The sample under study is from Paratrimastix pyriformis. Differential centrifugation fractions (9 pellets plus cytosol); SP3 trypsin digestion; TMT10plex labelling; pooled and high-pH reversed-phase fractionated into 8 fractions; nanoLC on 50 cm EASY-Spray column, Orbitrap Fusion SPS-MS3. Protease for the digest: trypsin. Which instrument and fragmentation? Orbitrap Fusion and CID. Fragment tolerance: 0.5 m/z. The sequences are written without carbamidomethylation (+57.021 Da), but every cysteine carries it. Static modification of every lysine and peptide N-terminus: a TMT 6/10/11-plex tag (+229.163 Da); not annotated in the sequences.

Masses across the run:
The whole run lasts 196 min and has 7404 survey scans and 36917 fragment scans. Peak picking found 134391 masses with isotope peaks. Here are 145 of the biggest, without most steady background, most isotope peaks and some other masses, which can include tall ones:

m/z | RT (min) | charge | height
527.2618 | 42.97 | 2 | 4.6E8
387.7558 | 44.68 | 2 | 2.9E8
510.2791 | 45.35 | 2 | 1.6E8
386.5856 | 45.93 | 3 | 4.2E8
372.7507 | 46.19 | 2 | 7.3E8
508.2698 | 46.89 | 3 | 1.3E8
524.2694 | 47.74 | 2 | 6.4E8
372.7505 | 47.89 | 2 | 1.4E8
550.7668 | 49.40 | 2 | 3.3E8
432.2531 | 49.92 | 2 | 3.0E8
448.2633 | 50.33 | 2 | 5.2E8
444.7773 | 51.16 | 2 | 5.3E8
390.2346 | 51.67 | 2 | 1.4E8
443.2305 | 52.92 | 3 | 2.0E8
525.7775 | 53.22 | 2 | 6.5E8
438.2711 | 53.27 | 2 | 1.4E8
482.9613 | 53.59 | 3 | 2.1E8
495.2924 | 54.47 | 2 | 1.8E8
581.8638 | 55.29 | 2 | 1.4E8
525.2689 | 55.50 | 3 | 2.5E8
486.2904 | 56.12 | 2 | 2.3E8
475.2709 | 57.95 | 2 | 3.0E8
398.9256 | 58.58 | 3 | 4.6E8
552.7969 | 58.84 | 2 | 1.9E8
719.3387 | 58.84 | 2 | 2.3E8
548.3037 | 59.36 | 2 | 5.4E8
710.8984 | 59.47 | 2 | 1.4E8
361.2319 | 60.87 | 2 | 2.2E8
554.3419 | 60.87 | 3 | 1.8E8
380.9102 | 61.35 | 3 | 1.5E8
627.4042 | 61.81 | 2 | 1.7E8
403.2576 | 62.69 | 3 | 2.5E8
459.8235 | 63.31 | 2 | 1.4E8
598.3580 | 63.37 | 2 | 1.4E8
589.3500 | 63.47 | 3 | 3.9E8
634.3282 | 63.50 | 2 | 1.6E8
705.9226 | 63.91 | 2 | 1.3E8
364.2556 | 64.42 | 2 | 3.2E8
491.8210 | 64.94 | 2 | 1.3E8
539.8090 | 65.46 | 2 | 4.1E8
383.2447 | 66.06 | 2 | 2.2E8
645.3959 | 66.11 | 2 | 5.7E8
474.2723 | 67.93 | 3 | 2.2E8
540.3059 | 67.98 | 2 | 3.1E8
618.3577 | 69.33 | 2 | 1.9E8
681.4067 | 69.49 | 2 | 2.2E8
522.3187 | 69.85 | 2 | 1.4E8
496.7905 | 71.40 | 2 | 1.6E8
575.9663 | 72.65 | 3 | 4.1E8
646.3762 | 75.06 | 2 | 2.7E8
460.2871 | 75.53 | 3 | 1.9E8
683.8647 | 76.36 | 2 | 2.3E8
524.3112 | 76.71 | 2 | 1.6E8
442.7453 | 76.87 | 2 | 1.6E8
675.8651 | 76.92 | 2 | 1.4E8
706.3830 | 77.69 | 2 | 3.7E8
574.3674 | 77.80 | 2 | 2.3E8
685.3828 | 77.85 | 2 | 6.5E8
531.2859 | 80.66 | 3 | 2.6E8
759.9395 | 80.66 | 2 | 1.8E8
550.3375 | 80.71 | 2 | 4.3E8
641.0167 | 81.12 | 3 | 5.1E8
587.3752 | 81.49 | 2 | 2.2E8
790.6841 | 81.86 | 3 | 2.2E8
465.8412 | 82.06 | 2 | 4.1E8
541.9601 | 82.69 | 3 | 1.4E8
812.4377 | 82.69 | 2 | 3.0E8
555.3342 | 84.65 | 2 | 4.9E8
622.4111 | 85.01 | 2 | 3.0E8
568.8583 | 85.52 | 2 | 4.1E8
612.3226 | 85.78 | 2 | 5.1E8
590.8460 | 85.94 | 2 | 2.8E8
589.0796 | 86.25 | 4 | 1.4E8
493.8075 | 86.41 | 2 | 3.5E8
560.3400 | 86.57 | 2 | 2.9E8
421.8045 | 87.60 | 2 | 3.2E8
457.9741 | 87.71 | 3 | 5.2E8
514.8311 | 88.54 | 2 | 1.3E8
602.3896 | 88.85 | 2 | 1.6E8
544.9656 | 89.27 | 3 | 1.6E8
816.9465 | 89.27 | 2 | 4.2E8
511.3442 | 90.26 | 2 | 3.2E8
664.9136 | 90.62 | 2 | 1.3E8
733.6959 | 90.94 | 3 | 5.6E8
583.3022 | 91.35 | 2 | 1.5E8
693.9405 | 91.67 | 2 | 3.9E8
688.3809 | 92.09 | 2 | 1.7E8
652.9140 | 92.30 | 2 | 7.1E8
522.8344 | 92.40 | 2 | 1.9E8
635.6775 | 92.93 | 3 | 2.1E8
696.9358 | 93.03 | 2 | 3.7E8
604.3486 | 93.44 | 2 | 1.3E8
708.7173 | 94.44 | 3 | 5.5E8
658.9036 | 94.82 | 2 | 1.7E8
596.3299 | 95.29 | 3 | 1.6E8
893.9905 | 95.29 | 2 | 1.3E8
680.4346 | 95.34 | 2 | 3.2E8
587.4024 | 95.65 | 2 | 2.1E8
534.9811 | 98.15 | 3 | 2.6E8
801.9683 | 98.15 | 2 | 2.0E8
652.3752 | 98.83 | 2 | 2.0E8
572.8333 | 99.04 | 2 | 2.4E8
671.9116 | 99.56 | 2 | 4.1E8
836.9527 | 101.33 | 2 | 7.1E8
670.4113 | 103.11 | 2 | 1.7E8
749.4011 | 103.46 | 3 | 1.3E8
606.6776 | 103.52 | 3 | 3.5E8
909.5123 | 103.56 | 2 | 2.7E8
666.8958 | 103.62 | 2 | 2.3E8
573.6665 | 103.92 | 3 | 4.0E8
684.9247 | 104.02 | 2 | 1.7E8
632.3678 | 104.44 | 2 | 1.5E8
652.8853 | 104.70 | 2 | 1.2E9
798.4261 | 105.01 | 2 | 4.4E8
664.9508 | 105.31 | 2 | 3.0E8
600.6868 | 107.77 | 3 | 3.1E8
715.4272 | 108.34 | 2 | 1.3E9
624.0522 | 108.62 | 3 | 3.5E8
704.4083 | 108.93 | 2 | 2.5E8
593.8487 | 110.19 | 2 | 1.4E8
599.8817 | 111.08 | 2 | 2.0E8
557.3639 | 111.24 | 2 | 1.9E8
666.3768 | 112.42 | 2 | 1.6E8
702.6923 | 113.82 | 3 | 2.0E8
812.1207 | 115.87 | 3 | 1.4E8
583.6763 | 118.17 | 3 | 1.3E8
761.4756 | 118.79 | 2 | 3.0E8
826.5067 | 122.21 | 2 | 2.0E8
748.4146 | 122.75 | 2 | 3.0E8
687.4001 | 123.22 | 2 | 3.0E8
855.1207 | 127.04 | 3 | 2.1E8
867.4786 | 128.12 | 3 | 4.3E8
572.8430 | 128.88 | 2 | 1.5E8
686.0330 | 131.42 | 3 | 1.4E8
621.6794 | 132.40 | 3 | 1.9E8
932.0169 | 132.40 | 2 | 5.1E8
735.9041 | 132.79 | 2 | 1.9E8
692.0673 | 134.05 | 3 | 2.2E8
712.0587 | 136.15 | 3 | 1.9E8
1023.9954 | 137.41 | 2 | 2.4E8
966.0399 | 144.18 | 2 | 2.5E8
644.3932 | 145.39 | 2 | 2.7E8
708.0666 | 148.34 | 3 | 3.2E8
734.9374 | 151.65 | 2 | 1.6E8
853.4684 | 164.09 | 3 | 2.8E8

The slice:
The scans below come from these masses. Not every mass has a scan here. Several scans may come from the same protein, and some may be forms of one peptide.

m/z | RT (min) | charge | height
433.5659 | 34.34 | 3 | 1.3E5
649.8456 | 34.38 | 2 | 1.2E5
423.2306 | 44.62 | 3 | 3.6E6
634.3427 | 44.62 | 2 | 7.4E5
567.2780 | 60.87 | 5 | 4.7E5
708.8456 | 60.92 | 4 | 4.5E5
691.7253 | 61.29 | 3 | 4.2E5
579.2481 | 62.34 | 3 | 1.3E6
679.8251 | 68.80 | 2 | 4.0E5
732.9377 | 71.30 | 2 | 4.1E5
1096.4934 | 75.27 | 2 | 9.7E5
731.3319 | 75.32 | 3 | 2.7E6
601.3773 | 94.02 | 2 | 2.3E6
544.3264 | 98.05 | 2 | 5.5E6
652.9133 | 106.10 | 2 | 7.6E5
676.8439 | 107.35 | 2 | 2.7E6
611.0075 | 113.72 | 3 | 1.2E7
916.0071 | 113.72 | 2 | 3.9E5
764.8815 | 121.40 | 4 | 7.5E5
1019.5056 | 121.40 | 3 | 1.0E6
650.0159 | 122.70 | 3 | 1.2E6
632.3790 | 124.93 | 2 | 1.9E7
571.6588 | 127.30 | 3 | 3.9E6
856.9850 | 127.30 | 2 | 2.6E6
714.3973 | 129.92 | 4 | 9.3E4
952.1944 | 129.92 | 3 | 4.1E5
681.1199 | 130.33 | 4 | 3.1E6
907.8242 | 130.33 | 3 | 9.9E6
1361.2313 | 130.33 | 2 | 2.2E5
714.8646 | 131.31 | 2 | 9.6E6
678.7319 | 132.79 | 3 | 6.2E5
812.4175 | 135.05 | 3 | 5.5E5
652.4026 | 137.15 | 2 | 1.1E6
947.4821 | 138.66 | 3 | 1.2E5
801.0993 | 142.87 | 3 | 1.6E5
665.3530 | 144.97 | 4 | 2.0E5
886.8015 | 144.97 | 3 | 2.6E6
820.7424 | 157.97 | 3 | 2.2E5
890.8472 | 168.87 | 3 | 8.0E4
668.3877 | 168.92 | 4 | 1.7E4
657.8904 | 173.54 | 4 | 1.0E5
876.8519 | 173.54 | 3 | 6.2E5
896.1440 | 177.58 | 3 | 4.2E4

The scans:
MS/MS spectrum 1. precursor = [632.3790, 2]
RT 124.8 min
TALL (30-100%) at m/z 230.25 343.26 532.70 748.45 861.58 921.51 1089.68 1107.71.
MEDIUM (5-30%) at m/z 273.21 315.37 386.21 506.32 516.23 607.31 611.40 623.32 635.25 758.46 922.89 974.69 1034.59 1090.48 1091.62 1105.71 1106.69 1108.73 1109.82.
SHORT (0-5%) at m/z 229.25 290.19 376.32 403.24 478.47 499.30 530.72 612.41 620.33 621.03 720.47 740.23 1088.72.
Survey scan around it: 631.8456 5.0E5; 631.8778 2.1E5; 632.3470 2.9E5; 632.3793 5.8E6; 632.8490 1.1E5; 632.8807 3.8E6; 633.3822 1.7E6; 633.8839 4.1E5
Peptide matches:
- IYEILIDR	90%
- IYEIIIDR	5%
Assignments (top candidate):
ion	m/z
b7	1089.68
y7	921.51
b5	861.58
b4	748.45
b1	343.26
b6	974.69
b2	506.32
prec-H2O++	623.32
y5++ or a1	315.37
b7 isotope	1090.48
a3	607.31
y6	758.46
y5-H2O	611.40
y2-NH3	273.21
y4	516.23
y3-NH3	386.21
b3	635.25
y2	290.19
a2	478.47
y4-NH3	499.30
y3	403.24
a4	720.47

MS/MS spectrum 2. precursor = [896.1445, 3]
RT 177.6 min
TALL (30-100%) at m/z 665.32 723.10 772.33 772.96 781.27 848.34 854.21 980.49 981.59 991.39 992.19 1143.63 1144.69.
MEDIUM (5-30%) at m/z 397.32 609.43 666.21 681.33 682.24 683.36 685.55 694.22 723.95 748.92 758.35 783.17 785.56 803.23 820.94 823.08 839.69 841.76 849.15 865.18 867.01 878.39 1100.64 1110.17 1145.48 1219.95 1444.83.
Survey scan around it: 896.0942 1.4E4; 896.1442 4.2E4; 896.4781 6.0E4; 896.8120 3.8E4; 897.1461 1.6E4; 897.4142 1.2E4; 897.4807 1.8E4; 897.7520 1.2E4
Peptide matches:
- GSPFYPLPELGGVYSPDIVFFR	90%
Assignments:
ion	m/z
y9	1143.63
b12++	723.10
b7	991.39
y9 isotope	1144.69
b5	781.27
b13++	772.33
b7 isotope	992.19
y8	980.49
y15++	848.34
b14++	854.21
y5	681.33
b12	1444.83
b6	878.39
b9++	609.43
b11-H2O++	685.55
b19-H2O++	1100.64
b11++	694.22

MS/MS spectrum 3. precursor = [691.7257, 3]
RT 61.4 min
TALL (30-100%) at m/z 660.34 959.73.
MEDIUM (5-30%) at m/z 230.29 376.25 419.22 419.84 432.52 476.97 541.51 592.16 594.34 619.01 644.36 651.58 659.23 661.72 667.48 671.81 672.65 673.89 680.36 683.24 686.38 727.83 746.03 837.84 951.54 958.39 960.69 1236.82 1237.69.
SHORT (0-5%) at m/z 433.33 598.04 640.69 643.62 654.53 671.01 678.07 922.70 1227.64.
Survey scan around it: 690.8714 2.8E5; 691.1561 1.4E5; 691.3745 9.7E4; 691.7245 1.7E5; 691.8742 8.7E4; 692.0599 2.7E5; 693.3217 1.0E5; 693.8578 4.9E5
Peptide matches:
- KFEEEDAAYRK	80%
Assignments:
ion	m/z
y5++	419.22
b6++	619.01
b3++	432.52
b6	1236.82
y1	376.25
y6++	476.97
y5	837.84
y7++	541.51
b7++	654.53

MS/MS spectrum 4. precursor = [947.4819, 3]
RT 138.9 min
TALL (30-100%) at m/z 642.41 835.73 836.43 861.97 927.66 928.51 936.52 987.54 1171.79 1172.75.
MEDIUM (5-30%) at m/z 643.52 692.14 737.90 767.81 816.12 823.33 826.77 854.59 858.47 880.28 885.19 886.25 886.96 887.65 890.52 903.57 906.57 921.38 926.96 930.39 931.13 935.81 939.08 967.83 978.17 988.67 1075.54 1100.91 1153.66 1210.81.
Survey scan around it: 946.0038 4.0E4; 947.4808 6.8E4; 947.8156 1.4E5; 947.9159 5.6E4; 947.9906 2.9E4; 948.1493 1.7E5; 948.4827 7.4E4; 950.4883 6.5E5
Peptide matches:
- MPALPFTPSPPLNEGPAAMSGSTANR	90%
Assignments:
ion	m/z
y17++	835.73
y19++	927.66
b4	642.41
b7	987.54
b7 isotope	988.67
y8	823.33
y20++	978.17
b19++	1075.54
a6	858.47
b4 isotope	643.52
b9-H2O	1153.66

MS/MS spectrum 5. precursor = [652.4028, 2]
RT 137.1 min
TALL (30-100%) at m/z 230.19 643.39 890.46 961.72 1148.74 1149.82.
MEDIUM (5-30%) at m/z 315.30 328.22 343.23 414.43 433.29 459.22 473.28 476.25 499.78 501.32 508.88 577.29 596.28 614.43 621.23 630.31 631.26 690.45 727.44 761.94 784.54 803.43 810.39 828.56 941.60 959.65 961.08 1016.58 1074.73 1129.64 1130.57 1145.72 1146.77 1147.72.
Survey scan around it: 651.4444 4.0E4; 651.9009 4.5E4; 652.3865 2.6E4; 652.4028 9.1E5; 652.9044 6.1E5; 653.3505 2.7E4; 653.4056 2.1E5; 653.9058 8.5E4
Peptide matches:
- IASILTMGLR	99%
Assignments:
ion	m/z
y9	961.72
prec-H2O++	643.39
y8	890.46
b2	414.43
b5	727.44
b1	343.23
b8	1016.58
b6	828.56
b4	614.43
b3	501.32
y6	690.45
a1	315.30
y7	803.43
y5	577.29
b7-H2O	941.60
b9	1129.64
y4-NH3	459.22
y3-NH3	328.22
y4	476.25
b7	959.65
a3	473.28
b4-H2O	596.28
b9 isotope	1130.57

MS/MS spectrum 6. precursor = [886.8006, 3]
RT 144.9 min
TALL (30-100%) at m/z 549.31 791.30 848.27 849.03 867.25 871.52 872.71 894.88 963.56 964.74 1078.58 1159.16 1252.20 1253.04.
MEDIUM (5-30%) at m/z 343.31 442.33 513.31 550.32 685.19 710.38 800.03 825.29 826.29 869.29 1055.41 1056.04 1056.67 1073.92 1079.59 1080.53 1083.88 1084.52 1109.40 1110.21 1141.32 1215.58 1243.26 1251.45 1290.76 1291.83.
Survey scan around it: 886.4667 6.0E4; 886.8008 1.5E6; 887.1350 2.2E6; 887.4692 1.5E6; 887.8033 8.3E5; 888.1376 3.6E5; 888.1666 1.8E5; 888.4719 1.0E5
Peptide matches:
- LVAGWDGNGLRPDDATLEGIFGR	90%
Assignments:
ion	m/z
b13++ or y7	791.30
y9	963.56
b6	871.52
b14++	848.27
y17++	894.88
y9 isotope	964.74
y10	1078.58
y5	549.31
y21++	1109.40
b18++	1056.04
y10 isotope	1079.59
y20++	1073.92
b11++	685.19
y12	1290.76
y12 isotope	1291.83
b2	442.33
b1	343.31
b19++	1084.52
y5 isotope	550.32
b3	513.31
y15-H2O++	800.03

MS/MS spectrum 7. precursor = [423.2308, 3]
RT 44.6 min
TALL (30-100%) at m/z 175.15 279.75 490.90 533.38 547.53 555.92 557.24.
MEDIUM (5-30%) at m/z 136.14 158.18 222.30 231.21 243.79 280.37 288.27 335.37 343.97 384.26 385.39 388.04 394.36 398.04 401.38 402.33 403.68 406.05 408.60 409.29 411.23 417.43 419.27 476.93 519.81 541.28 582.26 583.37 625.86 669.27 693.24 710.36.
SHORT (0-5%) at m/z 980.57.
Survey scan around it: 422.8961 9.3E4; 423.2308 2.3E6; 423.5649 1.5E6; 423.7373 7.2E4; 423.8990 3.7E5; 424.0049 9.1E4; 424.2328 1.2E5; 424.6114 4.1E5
Peptide matches:
- GRDQYMIR	99%
Assignments:
ion	m/z
b6++	490.90
b7++	547.53
b3++	279.75
y1	175.15
y4	582.26
prec-H2O+++	417.43
y2	288.27
y5	710.36
b4++	343.97
y3	419.27
b2++	222.30
y3-NH3	402.33
b3-NH3	541.28
y1-NH3	158.18
y3-H2O	401.38
immonium Y	136.14
y4 isotope	583.37
b6	980.57

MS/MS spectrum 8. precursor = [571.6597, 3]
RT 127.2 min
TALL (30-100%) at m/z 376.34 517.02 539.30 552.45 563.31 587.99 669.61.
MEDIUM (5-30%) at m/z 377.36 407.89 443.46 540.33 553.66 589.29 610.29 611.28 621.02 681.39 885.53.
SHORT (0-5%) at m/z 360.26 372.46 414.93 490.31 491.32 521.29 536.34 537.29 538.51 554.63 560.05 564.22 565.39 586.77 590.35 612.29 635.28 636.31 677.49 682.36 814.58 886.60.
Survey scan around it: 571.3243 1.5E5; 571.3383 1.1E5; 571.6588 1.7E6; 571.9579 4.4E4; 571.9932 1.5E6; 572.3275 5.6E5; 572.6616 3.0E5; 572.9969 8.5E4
Peptide matches:
- AAEIEAAFAAYK	99%
Assignments:
ion	m/z
b9++	552.45
b10++	587.99
b8++	517.02
y2	539.30
b11++	669.61
y1	376.34
y3	610.29
b7++	443.46
y2 isotope	540.33
b7	885.53
b6++	407.89
y4	681.39
y3 isotope	611.28
y1 isotope	377.36
b7 isotope	886.60
b6	814.58
y2-H2O	521.29
y4 isotope	682.36

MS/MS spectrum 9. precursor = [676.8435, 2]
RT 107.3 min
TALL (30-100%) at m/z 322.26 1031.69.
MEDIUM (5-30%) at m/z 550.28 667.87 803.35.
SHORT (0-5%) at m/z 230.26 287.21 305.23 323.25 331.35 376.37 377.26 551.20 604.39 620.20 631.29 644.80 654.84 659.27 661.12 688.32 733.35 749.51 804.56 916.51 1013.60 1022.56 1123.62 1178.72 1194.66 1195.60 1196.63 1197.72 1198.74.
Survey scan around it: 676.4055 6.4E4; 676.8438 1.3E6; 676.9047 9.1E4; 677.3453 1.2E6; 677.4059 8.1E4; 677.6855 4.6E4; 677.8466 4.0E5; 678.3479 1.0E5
Peptide matches:
- TGGWGDLDFR	99%
Assignments:
ion	m/z
b8	1031.69
y2	322.26
b6	803.35
y4	550.28
prec-H2O++	667.87
y2-NH3	305.23
y9	1022.56
b7	916.51
b4	631.29
b8-H2O	1013.60
b1	331.35
y4 isotope	551.20

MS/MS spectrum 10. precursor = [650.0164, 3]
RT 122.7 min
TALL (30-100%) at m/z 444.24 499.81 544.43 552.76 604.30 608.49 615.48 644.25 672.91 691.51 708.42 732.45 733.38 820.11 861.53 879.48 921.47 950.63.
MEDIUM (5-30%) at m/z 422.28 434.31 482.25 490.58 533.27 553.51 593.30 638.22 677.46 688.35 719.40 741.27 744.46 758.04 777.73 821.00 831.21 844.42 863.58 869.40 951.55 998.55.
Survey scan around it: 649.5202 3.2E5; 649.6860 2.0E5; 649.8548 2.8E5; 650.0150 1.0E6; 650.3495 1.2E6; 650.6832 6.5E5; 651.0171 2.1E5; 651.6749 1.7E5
Peptide matches:
- IFLEFAHQEAVMAGR	99%
Assignments:
ion	m/z
b8++	608.49
y8	861.53
b6	950.63
y7	733.38
b4	732.45
prec-H2O+++	644.25
b9++	672.91
b7++	544.43
y9++	499.81
y6	604.30
b10++	708.42
b5	879.48
y4	434.31
b11++	758.04
y8-NH3	844.42
y5	533.27
y9	998.55
y8-H2O++	422.28
b6 isotope	951.55

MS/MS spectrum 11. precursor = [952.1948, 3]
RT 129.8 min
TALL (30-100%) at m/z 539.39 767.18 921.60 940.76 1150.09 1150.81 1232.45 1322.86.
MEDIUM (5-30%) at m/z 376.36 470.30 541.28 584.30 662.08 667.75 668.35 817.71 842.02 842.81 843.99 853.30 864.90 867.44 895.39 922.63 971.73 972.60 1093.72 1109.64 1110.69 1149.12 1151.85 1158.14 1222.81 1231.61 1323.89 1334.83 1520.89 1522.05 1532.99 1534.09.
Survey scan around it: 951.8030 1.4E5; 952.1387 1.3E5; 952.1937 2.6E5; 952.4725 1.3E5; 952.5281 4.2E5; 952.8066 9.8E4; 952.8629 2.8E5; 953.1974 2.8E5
Peptide matches:
- ASPVPWSPVATPTPGATSPSPVAPVVR	90%
Assignments:
ion	m/z
y16++	767.18
b9	1150.81
b11	1322.86
y9	921.60
b4	584.30
y14++	667.75
b11++	662.08
y16	1532.99
b11 isotope	1323.89
y16 isotope	1534.09
y4	470.30
b13	1520.89
y5	541.28
b6	867.44
y17++	817.71
y9 isotope	922.63
b13 isotope	1522.05
y18++	853.30
y11	1109.64
y14	1334.83
b9 isotope	1151.85

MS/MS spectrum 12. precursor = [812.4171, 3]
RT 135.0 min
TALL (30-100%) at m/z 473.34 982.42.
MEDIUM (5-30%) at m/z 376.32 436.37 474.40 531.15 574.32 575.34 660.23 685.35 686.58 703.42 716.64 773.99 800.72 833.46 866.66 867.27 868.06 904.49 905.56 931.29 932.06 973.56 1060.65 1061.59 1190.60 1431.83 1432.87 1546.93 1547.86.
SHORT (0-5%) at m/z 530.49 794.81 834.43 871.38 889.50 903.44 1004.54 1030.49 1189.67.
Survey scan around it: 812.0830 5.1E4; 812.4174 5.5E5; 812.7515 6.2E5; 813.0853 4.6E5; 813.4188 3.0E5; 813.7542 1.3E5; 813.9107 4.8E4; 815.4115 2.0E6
Peptide matches:
- MACLQAGVEELDWETPK	99%
Assignments:
ion	m/z
b15++	982.42
y2	473.34
y3 or b3-H2O	574.32
b13++	867.27
y2 isotope	474.40
b8	1060.65
b11++	716.64
y4	703.42
b10++	660.23
b12++	773.99
b8 isotope	1061.59
y4-H2O	685.35
b5	833.46
b6	904.49
y1	376.32
b12 isotope	1547.86
b12	1546.93
b11	1431.83
b6 isotope	905.56
b11 isotope	1432.87
y5	889.50
b9	1189.67
y6	1004.54
b5 isotope	834.43
b16++	1030.49

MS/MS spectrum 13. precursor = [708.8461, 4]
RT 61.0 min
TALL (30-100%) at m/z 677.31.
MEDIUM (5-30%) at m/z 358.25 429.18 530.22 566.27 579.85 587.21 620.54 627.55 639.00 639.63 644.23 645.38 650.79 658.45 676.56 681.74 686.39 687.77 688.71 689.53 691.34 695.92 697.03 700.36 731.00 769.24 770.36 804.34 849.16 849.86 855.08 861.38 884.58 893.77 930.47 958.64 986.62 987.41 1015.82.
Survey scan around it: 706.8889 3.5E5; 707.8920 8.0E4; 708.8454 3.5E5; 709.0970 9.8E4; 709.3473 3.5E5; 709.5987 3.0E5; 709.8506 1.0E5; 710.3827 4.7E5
Peptide matches:
- GAATGGCGGGCGGGHHRPDDLLAISPR	90%
Assignments:
ion	m/z
y20+++	677.31
b17+++	579.85
b20+++	688.71
b6	644.23
y7	769.24
y8	884.58
b2	358.25
y7 isotope	770.36
b7	804.34
b8	861.38
y19++	986.62
b5	587.21
b3	429.18
b4	530.22

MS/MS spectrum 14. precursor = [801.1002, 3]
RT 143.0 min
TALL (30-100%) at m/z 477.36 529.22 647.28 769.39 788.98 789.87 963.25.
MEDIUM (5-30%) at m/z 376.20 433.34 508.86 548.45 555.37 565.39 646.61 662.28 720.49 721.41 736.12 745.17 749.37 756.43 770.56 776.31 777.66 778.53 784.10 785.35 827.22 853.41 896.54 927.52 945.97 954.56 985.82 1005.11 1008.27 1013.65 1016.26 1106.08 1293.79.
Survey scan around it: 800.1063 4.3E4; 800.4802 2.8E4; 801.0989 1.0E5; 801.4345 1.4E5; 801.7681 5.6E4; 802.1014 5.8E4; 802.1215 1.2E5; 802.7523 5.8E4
Peptide matches:
- N[+0.9840]AIPGGIYLYFGENNATK	95%
Assignments:
ion	m/z
b16++	963.25
y2	477.36
b10++	647.28
b3	529.22
b9++	565.39
y1	376.20
b8++	508.86
b12++	749.37
y5	776.31
b15++	927.52
b7	853.41
y4	662.28
y8++	555.37
b11++	720.49
b17++	1013.65

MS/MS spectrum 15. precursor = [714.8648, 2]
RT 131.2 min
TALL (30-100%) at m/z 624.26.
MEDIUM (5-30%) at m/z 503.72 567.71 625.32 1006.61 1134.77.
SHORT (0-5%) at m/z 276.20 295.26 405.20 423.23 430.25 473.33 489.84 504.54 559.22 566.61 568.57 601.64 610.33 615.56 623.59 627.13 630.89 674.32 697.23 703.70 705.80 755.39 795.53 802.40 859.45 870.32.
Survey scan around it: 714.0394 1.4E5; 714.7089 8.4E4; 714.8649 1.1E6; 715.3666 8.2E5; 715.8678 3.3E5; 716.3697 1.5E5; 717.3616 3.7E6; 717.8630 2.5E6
Peptide matches:
- ESLDQGFQIY	99%
Assignments:
ion	m/z
b8	1134.77
b7	1006.61
b6	859.45
y2	295.26
y5-NH3	610.33
b5	802.40
y3	423.23
prec-H2O++	705.80
b3	559.22
b4	674.32

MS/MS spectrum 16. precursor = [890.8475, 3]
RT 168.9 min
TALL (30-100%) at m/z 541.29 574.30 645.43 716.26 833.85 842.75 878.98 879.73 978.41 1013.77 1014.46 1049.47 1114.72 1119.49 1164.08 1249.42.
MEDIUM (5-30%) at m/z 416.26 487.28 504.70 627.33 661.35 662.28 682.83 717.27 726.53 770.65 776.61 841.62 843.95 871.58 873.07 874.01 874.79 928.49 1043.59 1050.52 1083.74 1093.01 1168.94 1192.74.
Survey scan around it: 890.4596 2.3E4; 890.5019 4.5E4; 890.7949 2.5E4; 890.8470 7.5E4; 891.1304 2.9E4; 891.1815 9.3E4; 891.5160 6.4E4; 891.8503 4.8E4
Peptide matches:
- VSLVTLPAALTSSSADLVAASAAGIR	90%
Assignments:
ion	m/z
b6	842.75
b20++	1049.47
b18++	978.41
y6	574.30
y8	716.26
b19++	1013.77
y7	645.43
y12	1114.72
b23++	1164.08
b13-H2O++	726.53
y5	487.28
y4 or b2	416.26
y8 isotope	717.27
y11	1043.59
b21++	1093.01
y10	928.49
b6 isotope	843.95
b21-H2O++	1083.74
y7-H2O	627.33

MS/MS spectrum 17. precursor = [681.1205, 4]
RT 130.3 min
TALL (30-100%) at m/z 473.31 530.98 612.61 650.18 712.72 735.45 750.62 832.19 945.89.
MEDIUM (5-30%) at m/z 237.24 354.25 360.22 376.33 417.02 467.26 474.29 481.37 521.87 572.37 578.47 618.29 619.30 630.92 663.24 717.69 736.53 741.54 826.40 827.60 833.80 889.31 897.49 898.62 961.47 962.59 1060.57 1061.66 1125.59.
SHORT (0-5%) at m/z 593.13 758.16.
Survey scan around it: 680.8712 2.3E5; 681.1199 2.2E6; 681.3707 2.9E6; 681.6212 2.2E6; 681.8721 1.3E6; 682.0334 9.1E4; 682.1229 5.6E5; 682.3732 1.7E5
Peptide matches:
- AYGDVPEVYEAPQQLPYVPK	99%
Assignments:
ion	m/z
y2	473.31
y9++	650.18
y14++ or b15++	945.89
b11++	712.72
y4	735.45
b8++	530.98
y5++ or b6++	417.02
y2 isotope	474.29
b8	1060.57
b4-H2O	618.29
y4 isotope	736.53
b7	961.47
y2++	237.24
b8 isotope	1061.66
b14++	889.31
b7 isotope	962.59
b7++	481.37
y1	376.33
y3	572.37
b4-H2O isotope	619.30

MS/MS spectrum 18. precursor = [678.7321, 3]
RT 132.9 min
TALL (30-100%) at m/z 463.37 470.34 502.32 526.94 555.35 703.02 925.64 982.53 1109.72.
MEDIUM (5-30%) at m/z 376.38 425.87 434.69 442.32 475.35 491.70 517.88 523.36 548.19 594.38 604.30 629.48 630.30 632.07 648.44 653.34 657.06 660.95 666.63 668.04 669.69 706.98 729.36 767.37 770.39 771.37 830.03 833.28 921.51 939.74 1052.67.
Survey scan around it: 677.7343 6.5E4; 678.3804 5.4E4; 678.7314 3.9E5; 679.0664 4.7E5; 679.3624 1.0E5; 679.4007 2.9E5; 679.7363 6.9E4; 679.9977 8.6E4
Peptide matches:
- LVPESLALGPVVQPETR	99%
Assignments:
ion	m/z
y8	925.64
y8++	463.37
b7++	470.34
b9++	555.35
b12++	703.02
y4	502.32
b9	1109.72
y9	982.53
b8++	526.94
y5	630.30
y9++	491.70
b10++	604.30
b11++	653.34
y6	729.36
b8	1052.67
b2	442.32
b13++	767.37
y10++	548.19
b8-H2O++	517.88

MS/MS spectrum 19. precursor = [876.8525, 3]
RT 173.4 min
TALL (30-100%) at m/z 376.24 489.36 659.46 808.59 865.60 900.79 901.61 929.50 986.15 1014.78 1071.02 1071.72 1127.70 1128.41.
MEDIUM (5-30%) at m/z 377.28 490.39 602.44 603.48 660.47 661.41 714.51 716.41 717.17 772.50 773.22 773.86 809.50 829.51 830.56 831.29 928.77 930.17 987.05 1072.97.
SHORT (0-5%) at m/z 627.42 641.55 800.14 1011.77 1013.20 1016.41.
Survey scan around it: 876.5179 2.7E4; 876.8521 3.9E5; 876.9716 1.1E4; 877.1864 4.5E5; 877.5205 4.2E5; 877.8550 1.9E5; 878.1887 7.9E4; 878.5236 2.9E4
Peptide matches:
- GVQLSPAEYQEIALAGLGLLK	99%
Assignments:
ion	m/z
b16++	929.50
y4	659.46
y1	376.24
b15++ or y7	900.79
b19++	1071.02
y2	489.36
b13++	808.59
y4 isotope	660.47
y3	602.44
y6	829.51
b12++	773.22
b11++	716.41
y1 isotope	377.28
y6 isotope	830.56
y2 isotope	490.39
y5	772.50
y3 isotope	603.48
b5	714.51
b4	627.42
y4-H2O	641.55

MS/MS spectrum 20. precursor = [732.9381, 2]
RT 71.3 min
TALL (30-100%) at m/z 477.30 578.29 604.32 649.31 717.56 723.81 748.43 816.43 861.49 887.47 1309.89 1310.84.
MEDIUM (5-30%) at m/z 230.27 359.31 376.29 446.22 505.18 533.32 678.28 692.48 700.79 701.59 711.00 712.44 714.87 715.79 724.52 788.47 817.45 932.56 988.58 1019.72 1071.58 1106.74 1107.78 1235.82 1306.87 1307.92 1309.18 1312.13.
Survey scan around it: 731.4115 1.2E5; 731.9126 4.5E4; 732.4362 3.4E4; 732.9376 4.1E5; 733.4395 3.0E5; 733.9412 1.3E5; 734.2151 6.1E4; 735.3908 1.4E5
Peptide matches:
- ESSALVATTK	99%
Assignments:
ion	m/z
b5	717.56
b6	816.43
y4	649.31
y5	748.43
prec-H2O++	723.81
y3	578.29
b4	604.32
b7	887.47
y6	861.49
y2	477.30
y9	1106.74
b1 or y1-NH3	359.31
y8	1019.72
y1	376.29
y7	932.56
b3	533.32
b8	988.58
b2	446.22
y9 isotope	1107.78
b9-H2O	1071.58
a6	788.47
b6 isotope	817.45
a3	505.18

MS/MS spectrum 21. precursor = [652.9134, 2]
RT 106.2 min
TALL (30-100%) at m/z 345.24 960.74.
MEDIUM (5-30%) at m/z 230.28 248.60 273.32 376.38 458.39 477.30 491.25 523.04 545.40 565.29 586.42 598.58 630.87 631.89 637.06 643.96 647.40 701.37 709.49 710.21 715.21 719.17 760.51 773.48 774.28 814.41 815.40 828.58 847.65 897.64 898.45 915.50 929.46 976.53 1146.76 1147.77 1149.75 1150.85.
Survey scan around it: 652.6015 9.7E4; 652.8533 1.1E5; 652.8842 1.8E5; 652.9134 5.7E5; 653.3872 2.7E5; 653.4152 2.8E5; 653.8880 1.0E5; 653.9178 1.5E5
Peptide matches:
- DSILGITK	40%
- DLSVLATK	40%
Assignments (top candidate):
ion	m/z
y7	960.74
b1	345.24
prec-H2O++	643.96
y1	376.38
b7	929.46
y4	647.40
y2	477.30
b3	545.40
y5	760.51
b6	828.58
b5	715.21

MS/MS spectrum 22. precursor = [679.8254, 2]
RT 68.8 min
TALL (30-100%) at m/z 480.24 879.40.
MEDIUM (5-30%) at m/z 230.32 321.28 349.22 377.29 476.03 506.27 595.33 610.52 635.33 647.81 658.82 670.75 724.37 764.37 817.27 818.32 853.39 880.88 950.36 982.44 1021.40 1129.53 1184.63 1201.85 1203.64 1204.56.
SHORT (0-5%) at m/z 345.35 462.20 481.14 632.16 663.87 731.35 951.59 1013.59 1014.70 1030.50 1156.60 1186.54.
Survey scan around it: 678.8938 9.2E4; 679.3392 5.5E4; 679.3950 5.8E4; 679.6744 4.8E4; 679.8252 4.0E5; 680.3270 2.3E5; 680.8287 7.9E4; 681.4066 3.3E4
Peptide matches:
- FEEEDAAYR	99%
Assignments:
ion	m/z
b5	879.40
y4	480.24
b7	1021.40
prec-H2O++	670.75
y7	853.39
b2	506.27
b6	950.36
y5	595.33
b8	1184.63
y6	724.37
b3	635.33
b4	764.37
y8	982.44
y2-NH3	321.28
b1	377.29
a1	349.22
y4 isotope	481.14
y4-H2O	462.20
a8	1156.60

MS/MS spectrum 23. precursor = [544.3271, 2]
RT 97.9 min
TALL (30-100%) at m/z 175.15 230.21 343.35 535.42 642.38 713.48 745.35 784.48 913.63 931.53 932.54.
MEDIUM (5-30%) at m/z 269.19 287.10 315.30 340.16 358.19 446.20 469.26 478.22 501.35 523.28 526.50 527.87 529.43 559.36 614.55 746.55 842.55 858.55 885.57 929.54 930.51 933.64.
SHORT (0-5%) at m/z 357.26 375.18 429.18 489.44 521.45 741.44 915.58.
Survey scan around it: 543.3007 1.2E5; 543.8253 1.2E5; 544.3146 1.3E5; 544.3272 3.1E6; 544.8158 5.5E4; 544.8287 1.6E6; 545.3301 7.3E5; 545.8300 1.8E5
Peptide matches:
- LWLAAER	99%
Assignments:
ion	m/z
b6	913.63
y6	745.35
b4	713.48
b5	784.48
b1	343.35
b3	642.38
y1	175.15
prec-H2O++	535.42
b2	529.43
a1	315.30
y5	559.36
y4	446.20
a6	885.57
y3-NH3	358.19
y6 isotope	746.55
a2	501.35
y2-NH3	287.10
a3	614.55
y4-NH3	429.18
y3	375.18
y3-H2O	357.26

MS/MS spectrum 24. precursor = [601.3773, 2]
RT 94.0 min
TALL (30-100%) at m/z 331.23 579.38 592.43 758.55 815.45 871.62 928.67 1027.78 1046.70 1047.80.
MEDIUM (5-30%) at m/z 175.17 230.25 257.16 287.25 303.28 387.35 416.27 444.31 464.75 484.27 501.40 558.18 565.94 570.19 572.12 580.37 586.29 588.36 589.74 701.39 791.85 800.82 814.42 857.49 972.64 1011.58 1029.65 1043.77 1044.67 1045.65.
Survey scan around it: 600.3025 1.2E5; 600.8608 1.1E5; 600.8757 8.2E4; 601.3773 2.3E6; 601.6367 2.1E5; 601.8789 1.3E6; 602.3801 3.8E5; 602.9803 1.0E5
Peptide matches:
- TIGSLNLVR	99%
Assignments:
ion	m/z
prec-H2O++	592.43
b6	815.45
y8	871.62
b7	928.67
y7	758.55
b8	1027.78
b1	331.23
y6	701.39
b4	588.36
b2	444.31
b3 or y4	501.40
y1	175.17
a1	303.28
a2	416.27
y3	387.35
y2-NH3	257.16

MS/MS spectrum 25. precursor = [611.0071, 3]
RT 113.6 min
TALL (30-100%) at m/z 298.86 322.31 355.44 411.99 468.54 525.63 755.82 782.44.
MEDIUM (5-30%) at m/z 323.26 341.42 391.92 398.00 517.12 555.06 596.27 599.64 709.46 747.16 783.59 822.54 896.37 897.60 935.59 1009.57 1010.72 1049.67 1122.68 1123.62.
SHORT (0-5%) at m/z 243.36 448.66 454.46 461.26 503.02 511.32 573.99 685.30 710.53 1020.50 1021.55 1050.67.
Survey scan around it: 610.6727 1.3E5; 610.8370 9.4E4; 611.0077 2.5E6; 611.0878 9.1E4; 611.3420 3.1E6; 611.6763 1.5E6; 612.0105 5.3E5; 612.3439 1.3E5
Peptide matches:
- THQIILNPFTDFR	99%
Assignments:
ion	m/z
b5++	411.99
b7++	525.63
b4++	355.44
b6++	468.54
y6	782.44
b11++	755.82
b3++	298.86
y2	322.31
y7	896.37
y6 isotope	783.59
b11-NH3++	747.16
y8	1009.57
y6++	391.92
b3	596.27
b4	709.46
y9	1122.68
b5	822.54
b7	1049.67
b6	935.59
b7 isotope	1050.67
y7++	448.66
b4 isotope	710.53
b8++	573.99
y5	685.30

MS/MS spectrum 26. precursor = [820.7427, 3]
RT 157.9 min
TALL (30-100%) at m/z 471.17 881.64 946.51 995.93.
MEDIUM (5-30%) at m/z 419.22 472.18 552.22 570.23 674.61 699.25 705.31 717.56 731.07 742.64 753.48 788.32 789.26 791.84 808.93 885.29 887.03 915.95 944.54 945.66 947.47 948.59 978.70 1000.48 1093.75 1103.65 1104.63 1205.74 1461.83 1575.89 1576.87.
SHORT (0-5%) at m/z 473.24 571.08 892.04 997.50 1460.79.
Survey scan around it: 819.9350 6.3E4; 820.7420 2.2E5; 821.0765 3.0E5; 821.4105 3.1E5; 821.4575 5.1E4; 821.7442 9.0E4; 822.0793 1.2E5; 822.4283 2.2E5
Peptide matches:
- MACLLEGVDELDWEVPAQR	90%
Assignments:
ion	m/z
b15++	995.93
y4	471.17
b13++	881.64
y4 isotope	472.18
b8	1103.65
y5	570.23
b14++	945.66
b12++	788.32
b12	1575.89
b12 isotope	1576.87
b11++	731.07
b10++	674.61
y6	699.25
y8	1000.48
b8 isotope	1104.63
b4	705.31
y7	885.29
y5 isotope	571.08
b11	1460.79

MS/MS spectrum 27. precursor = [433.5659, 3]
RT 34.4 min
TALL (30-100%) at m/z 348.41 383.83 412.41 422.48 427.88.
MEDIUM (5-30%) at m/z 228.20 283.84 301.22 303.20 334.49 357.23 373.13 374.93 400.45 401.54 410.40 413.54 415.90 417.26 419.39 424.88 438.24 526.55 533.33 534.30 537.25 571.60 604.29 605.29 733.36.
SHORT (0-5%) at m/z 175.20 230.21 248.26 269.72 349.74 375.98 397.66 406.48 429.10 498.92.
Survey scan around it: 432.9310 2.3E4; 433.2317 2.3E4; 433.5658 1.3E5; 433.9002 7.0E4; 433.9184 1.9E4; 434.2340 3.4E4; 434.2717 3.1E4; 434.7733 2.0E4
Compared with scan 10, the neutral mass is about 649.35 Da lighter. Recurring here: that scan's y5, y6 and y7. Moved by the same mass, divided by the ion's charge: that scan's b6 to 301.22 (b1 here), b8++ to 283.84 (b3++ here), b9++ to 348.41 (b4++ here), b10++ to 383.83 (b5++ here).
Peptide matches:
- AHQEAVMAGR	99%
Assignments:
ion	m/z
b5++	383.83
b4++	348.41
prec-H2O+++	427.88
b3++	283.84
y5	533.33
y6	604.29
y3	303.20
b1	301.22
y6 isotope	605.29
y4-NH3	417.26
b2	438.24
y7	733.36
b7++	498.92
y1	175.20

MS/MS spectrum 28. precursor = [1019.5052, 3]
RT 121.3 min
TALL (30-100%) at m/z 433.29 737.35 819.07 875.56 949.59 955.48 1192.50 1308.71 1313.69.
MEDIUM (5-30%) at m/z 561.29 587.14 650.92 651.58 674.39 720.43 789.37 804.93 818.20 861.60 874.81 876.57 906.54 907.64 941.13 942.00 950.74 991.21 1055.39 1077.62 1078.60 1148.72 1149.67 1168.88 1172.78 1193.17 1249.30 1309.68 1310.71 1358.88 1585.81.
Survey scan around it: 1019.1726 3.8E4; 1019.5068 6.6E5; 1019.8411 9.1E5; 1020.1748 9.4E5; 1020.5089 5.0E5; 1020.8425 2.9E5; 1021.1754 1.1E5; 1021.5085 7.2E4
Peptide matches:
- ITLYWHEQGDYLCAQCDLQGK	99%
Assignments:
ion	m/z
b10++	737.35
y6	949.59
y9	1308.71
b17++	1192.50
y2	433.29
y9 isotope	1309.68
y8	1148.72
y3	561.29
y4	674.39
y8 isotope	1149.67
b7++	587.14
b4	720.43
b8++	650.92
y7	1077.62
b5	906.54
y5	789.37
y7 isotope	1078.60
y17++	1168.88
b12++	874.81
b7	1172.78

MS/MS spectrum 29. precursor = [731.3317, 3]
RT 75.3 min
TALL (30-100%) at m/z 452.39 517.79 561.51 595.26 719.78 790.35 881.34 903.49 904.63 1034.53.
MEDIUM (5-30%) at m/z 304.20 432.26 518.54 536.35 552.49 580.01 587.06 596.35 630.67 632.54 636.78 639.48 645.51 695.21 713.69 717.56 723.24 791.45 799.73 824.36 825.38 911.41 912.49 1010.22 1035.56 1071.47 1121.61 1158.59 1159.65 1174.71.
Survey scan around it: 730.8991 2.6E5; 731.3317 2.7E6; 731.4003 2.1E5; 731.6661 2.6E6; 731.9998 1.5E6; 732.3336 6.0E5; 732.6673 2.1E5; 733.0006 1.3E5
Peptide matches:
- TTDDQLMSCSTQYQER	99%
Assignments:
ion	m/z
y4	595.26
y14++ or b13++	881.34
b8++	561.51
b6	903.49
b5	790.35
b6++	452.39
b7++	517.79
b7	1034.53
b6 isotope	904.63
b7 isotope	1035.56
y3 or b2	432.26
y9++	580.01
y4 isotope	596.35
y5	723.24
b5 isotope	791.45
y7	911.41
y9	1158.59
y10++	645.51
b12++	799.73
y6	824.36
y2	304.20
b8-H2O++	552.49
y9 isotope	1159.65
y8++	536.35
b8	1121.61
y8	1071.47
y6 isotope	825.38

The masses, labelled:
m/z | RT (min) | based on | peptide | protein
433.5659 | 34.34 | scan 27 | AHQEAVMAGR | Plant auxin-responsive GH3 (A0ABQ8UTE5)
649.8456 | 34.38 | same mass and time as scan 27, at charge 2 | AHQEAVMAGR | Plant auxin-responsive GH3 (A0ABQ8UTE5)
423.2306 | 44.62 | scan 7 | GRDQYMIR | Eukaryotic translation initiation factor 3 subunit B (A0ABQ8UJ95)
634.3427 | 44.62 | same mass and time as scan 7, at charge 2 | GRDQYMIR | Eukaryotic translation initiation factor 3 subunit B (A0ABQ8UJ95)
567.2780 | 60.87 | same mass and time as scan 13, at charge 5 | GAATGGCGGGCGGGHHRPDDLLAISPR | a variant or close relative of Glycosyl hydrolase family 13 catalytic domain-containing protein (A0ABQ8UKV8)
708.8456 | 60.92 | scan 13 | GAATGGCGGGCGGGHHRPDDLLAISPR | a variant or close relative of Glycosyl hydrolase family 13 catalytic domain-containing protein (A0ABQ8UKV8)
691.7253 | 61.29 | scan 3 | KFEEEDAAYRK (uncertain) | Eukaryotic translation initiation factor 3 subunit B (A0ABQ8UJ95), if the peptide is right
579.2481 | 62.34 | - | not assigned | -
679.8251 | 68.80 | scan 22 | FEEEDAAYR | Eukaryotic translation initiation factor 3 subunit B (A0ABQ8UJ95)
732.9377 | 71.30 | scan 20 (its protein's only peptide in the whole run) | ESSALVATTK | RING finger protein (A0ABQ8UGF1) (rests on one peptide)
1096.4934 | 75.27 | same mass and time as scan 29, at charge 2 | TTDDQLMSCSTQYQER | Plant auxin-responsive GH3 (A0ABQ8UTE5)
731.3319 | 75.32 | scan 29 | TTDDQLMSCSTQYQER | Plant auxin-responsive GH3 (A0ABQ8UTE5)
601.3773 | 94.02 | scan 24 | TIGSLNLVR | TIGR02452 family protein (A0ABQ8UHX8)
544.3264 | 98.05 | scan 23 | LWLAAER | Glycosyl hydrolase family 13 catalytic domain-containing protein (A0ABQ8UKV8)
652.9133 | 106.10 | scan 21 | DSILGITK (only a guess) | Histone H4 (A0ABQ8UHJ3), if the peptide is right
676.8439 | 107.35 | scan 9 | TGGWGDLDFR | Glycosyl hydrolase family 13 catalytic domain-containing protein (A0ABQ8UKV8)
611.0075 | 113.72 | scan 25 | THQIILNPFTDFR | Eukaryotic translation initiation factor 3 subunit B (A0ABQ8UJ95)
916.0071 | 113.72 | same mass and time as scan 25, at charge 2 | THQIILNPFTDFR | Eukaryotic translation initiation factor 3 subunit B (A0ABQ8UJ95)
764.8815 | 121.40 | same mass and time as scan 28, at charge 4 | ITLYWHEQGDYLCAQCDLQGK | Eukaryotic translation initiation factor 3 subunit B (A0ABQ8UJ95)
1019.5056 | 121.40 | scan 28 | ITLYWHEQGDYLCAQCDLQGK | Eukaryotic translation initiation factor 3 subunit B (A0ABQ8UJ95)
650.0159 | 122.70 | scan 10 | IFLEFAHQEAVMAGR | Plant auxin-responsive GH3 (A0ABQ8UTE5)
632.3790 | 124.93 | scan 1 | IYEILIDR | Glycosyl hydrolase family 13 catalytic domain-containing protein (A0ABQ8UKV8)
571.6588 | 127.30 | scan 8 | AAEIEAAFAAYK | Plant auxin-responsive GH3 (A0ABQ8UTE5)
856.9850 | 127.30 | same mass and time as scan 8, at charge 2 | AAEIEAAFAAYK | Plant auxin-responsive GH3 (A0ABQ8UTE5)
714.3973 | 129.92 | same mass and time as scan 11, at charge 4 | ASPVPWSPVATPTPGATSPSPVAPVVR | Protein kinase domain-containing protein (A0ABQ8UJD5)
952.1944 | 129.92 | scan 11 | ASPVPWSPVATPTPGATSPSPVAPVVR | Protein kinase domain-containing protein (A0ABQ8UJD5)
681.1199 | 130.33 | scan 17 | AYGDVPEVYEAPQQLPYVPK | Eukaryotic translation initiation factor 3 subunit B (A0ABQ8UJ95)
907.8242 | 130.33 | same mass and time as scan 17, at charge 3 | AYGDVPEVYEAPQQLPYVPK | Eukaryotic translation initiation factor 3 subunit B (A0ABQ8UJ95)
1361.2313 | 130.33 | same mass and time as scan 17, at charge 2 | AYGDVPEVYEAPQQLPYVPK | Eukaryotic translation initiation factor 3 subunit B (A0ABQ8UJ95)
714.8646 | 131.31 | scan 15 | ESLDQGFQIY | Eukaryotic translation initiation factor 3 subunit B (A0ABQ8UJ95)
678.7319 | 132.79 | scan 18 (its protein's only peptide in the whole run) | LVPESLALGPVVQPETR | Transmembrane protein 131-like N-terminal domain-containing protein (A0ABQ8UWT0) (rests on one peptide)
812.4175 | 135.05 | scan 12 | MACLQAGVEELDWETPK | a variant or close relative of Glycosyl hydrolase family 13 catalytic domain-containing protein (A0ABQ8UKV8)
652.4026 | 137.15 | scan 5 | IASILTMGLR | TIGR02452 family protein (A0ABQ8UHX8)
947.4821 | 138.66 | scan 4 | MPALPFTPSPPLNEGPAAMSGSTANR | Protein kinase domain-containing protein (A0ABQ8UJD5)
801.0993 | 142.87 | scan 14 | N[+0.9840]AIPGGIYLYFGENNATK | Eukaryotic translation initiation factor 3 subunit B (A0ABQ8UJ95)
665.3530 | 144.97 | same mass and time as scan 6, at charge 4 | LVAGWDGNGLRPDDATLEGIFGR | Glycosyl hydrolase family 13 catalytic domain-containing protein (A0ABQ8UKV8)
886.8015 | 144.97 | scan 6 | LVAGWDGNGLRPDDATLEGIFGR | Glycosyl hydrolase family 13 catalytic domain-containing protein (A0ABQ8UKV8)
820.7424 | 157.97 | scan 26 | MACLLEGVDELDWEVPAQR | Glycosyl hydrolase family 13 catalytic domain-containing protein (A0ABQ8UKV8)
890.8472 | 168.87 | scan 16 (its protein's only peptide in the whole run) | VSLVTLPAALTSSSADLVAASAAGIR | Uncharacterized protein (A0ABQ8UR47) (rests on one peptide)
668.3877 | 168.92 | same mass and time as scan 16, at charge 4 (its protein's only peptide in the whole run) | VSLVTLPAALTSSSADLVAASAAGIR | Uncharacterized protein (A0ABQ8UR47) (rests on one peptide)
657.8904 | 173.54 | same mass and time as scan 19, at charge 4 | GVQLSPAEYQEIALAGLGLLK | Glycosyl hydrolase family 13 catalytic domain-containing protein (A0ABQ8UKV8)
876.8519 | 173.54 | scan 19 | GVQLSPAEYQEIALAGLGLLK | Glycosyl hydrolase family 13 catalytic domain-containing protein (A0ABQ8UKV8)
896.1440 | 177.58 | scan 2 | GSPFYPLPELGGVYSPDIVFFR | TIGR02452 family protein (A0ABQ8UHX8)

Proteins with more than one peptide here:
- Scans 1, 6, 9, 12, 13, 19, 23 and 26: 8 peptides of Glycosyl hydrolase family 13 catalytic domain-containing protein (PAPYR_4245, A0ABQ8UKV8) or of its close relatives.
- Scans 2, 5 and 24: 3 peptides of TIGR02452 family protein (PAPYR_5793, A0ABQ8UHX8). These scans cover residues 134-164 and 216-225 of its 302 residues.
- Scans 4 and 11: 2 peptides of Protein kinase domain-containing protein (PAPYR_4618, A0ABQ8UJD5). These scans cover residues 2339-2364 and 3388-3414 of its 3958 residues.
- Scans 7, 14, 15, 17, 22, 25 and 28: 7 peptides of Eukaryotic translation initiation factor 3 subunit B (PAPYR_5684, A0ABQ8UJ95). These scans cover residues 63-80, 108-140, 152-159, 408-428, 564-573 and 618-626 of its 745 residues. Scan 3 may belong here too.
- Scans 8, 10, 27 and 29: 4 peptides of Plant auxin-responsive GH3 (PAPYR_1799, A0ABQ8UTE5). These scans cover residues 294-305, 455-470 and 500-514 of its 628 residues.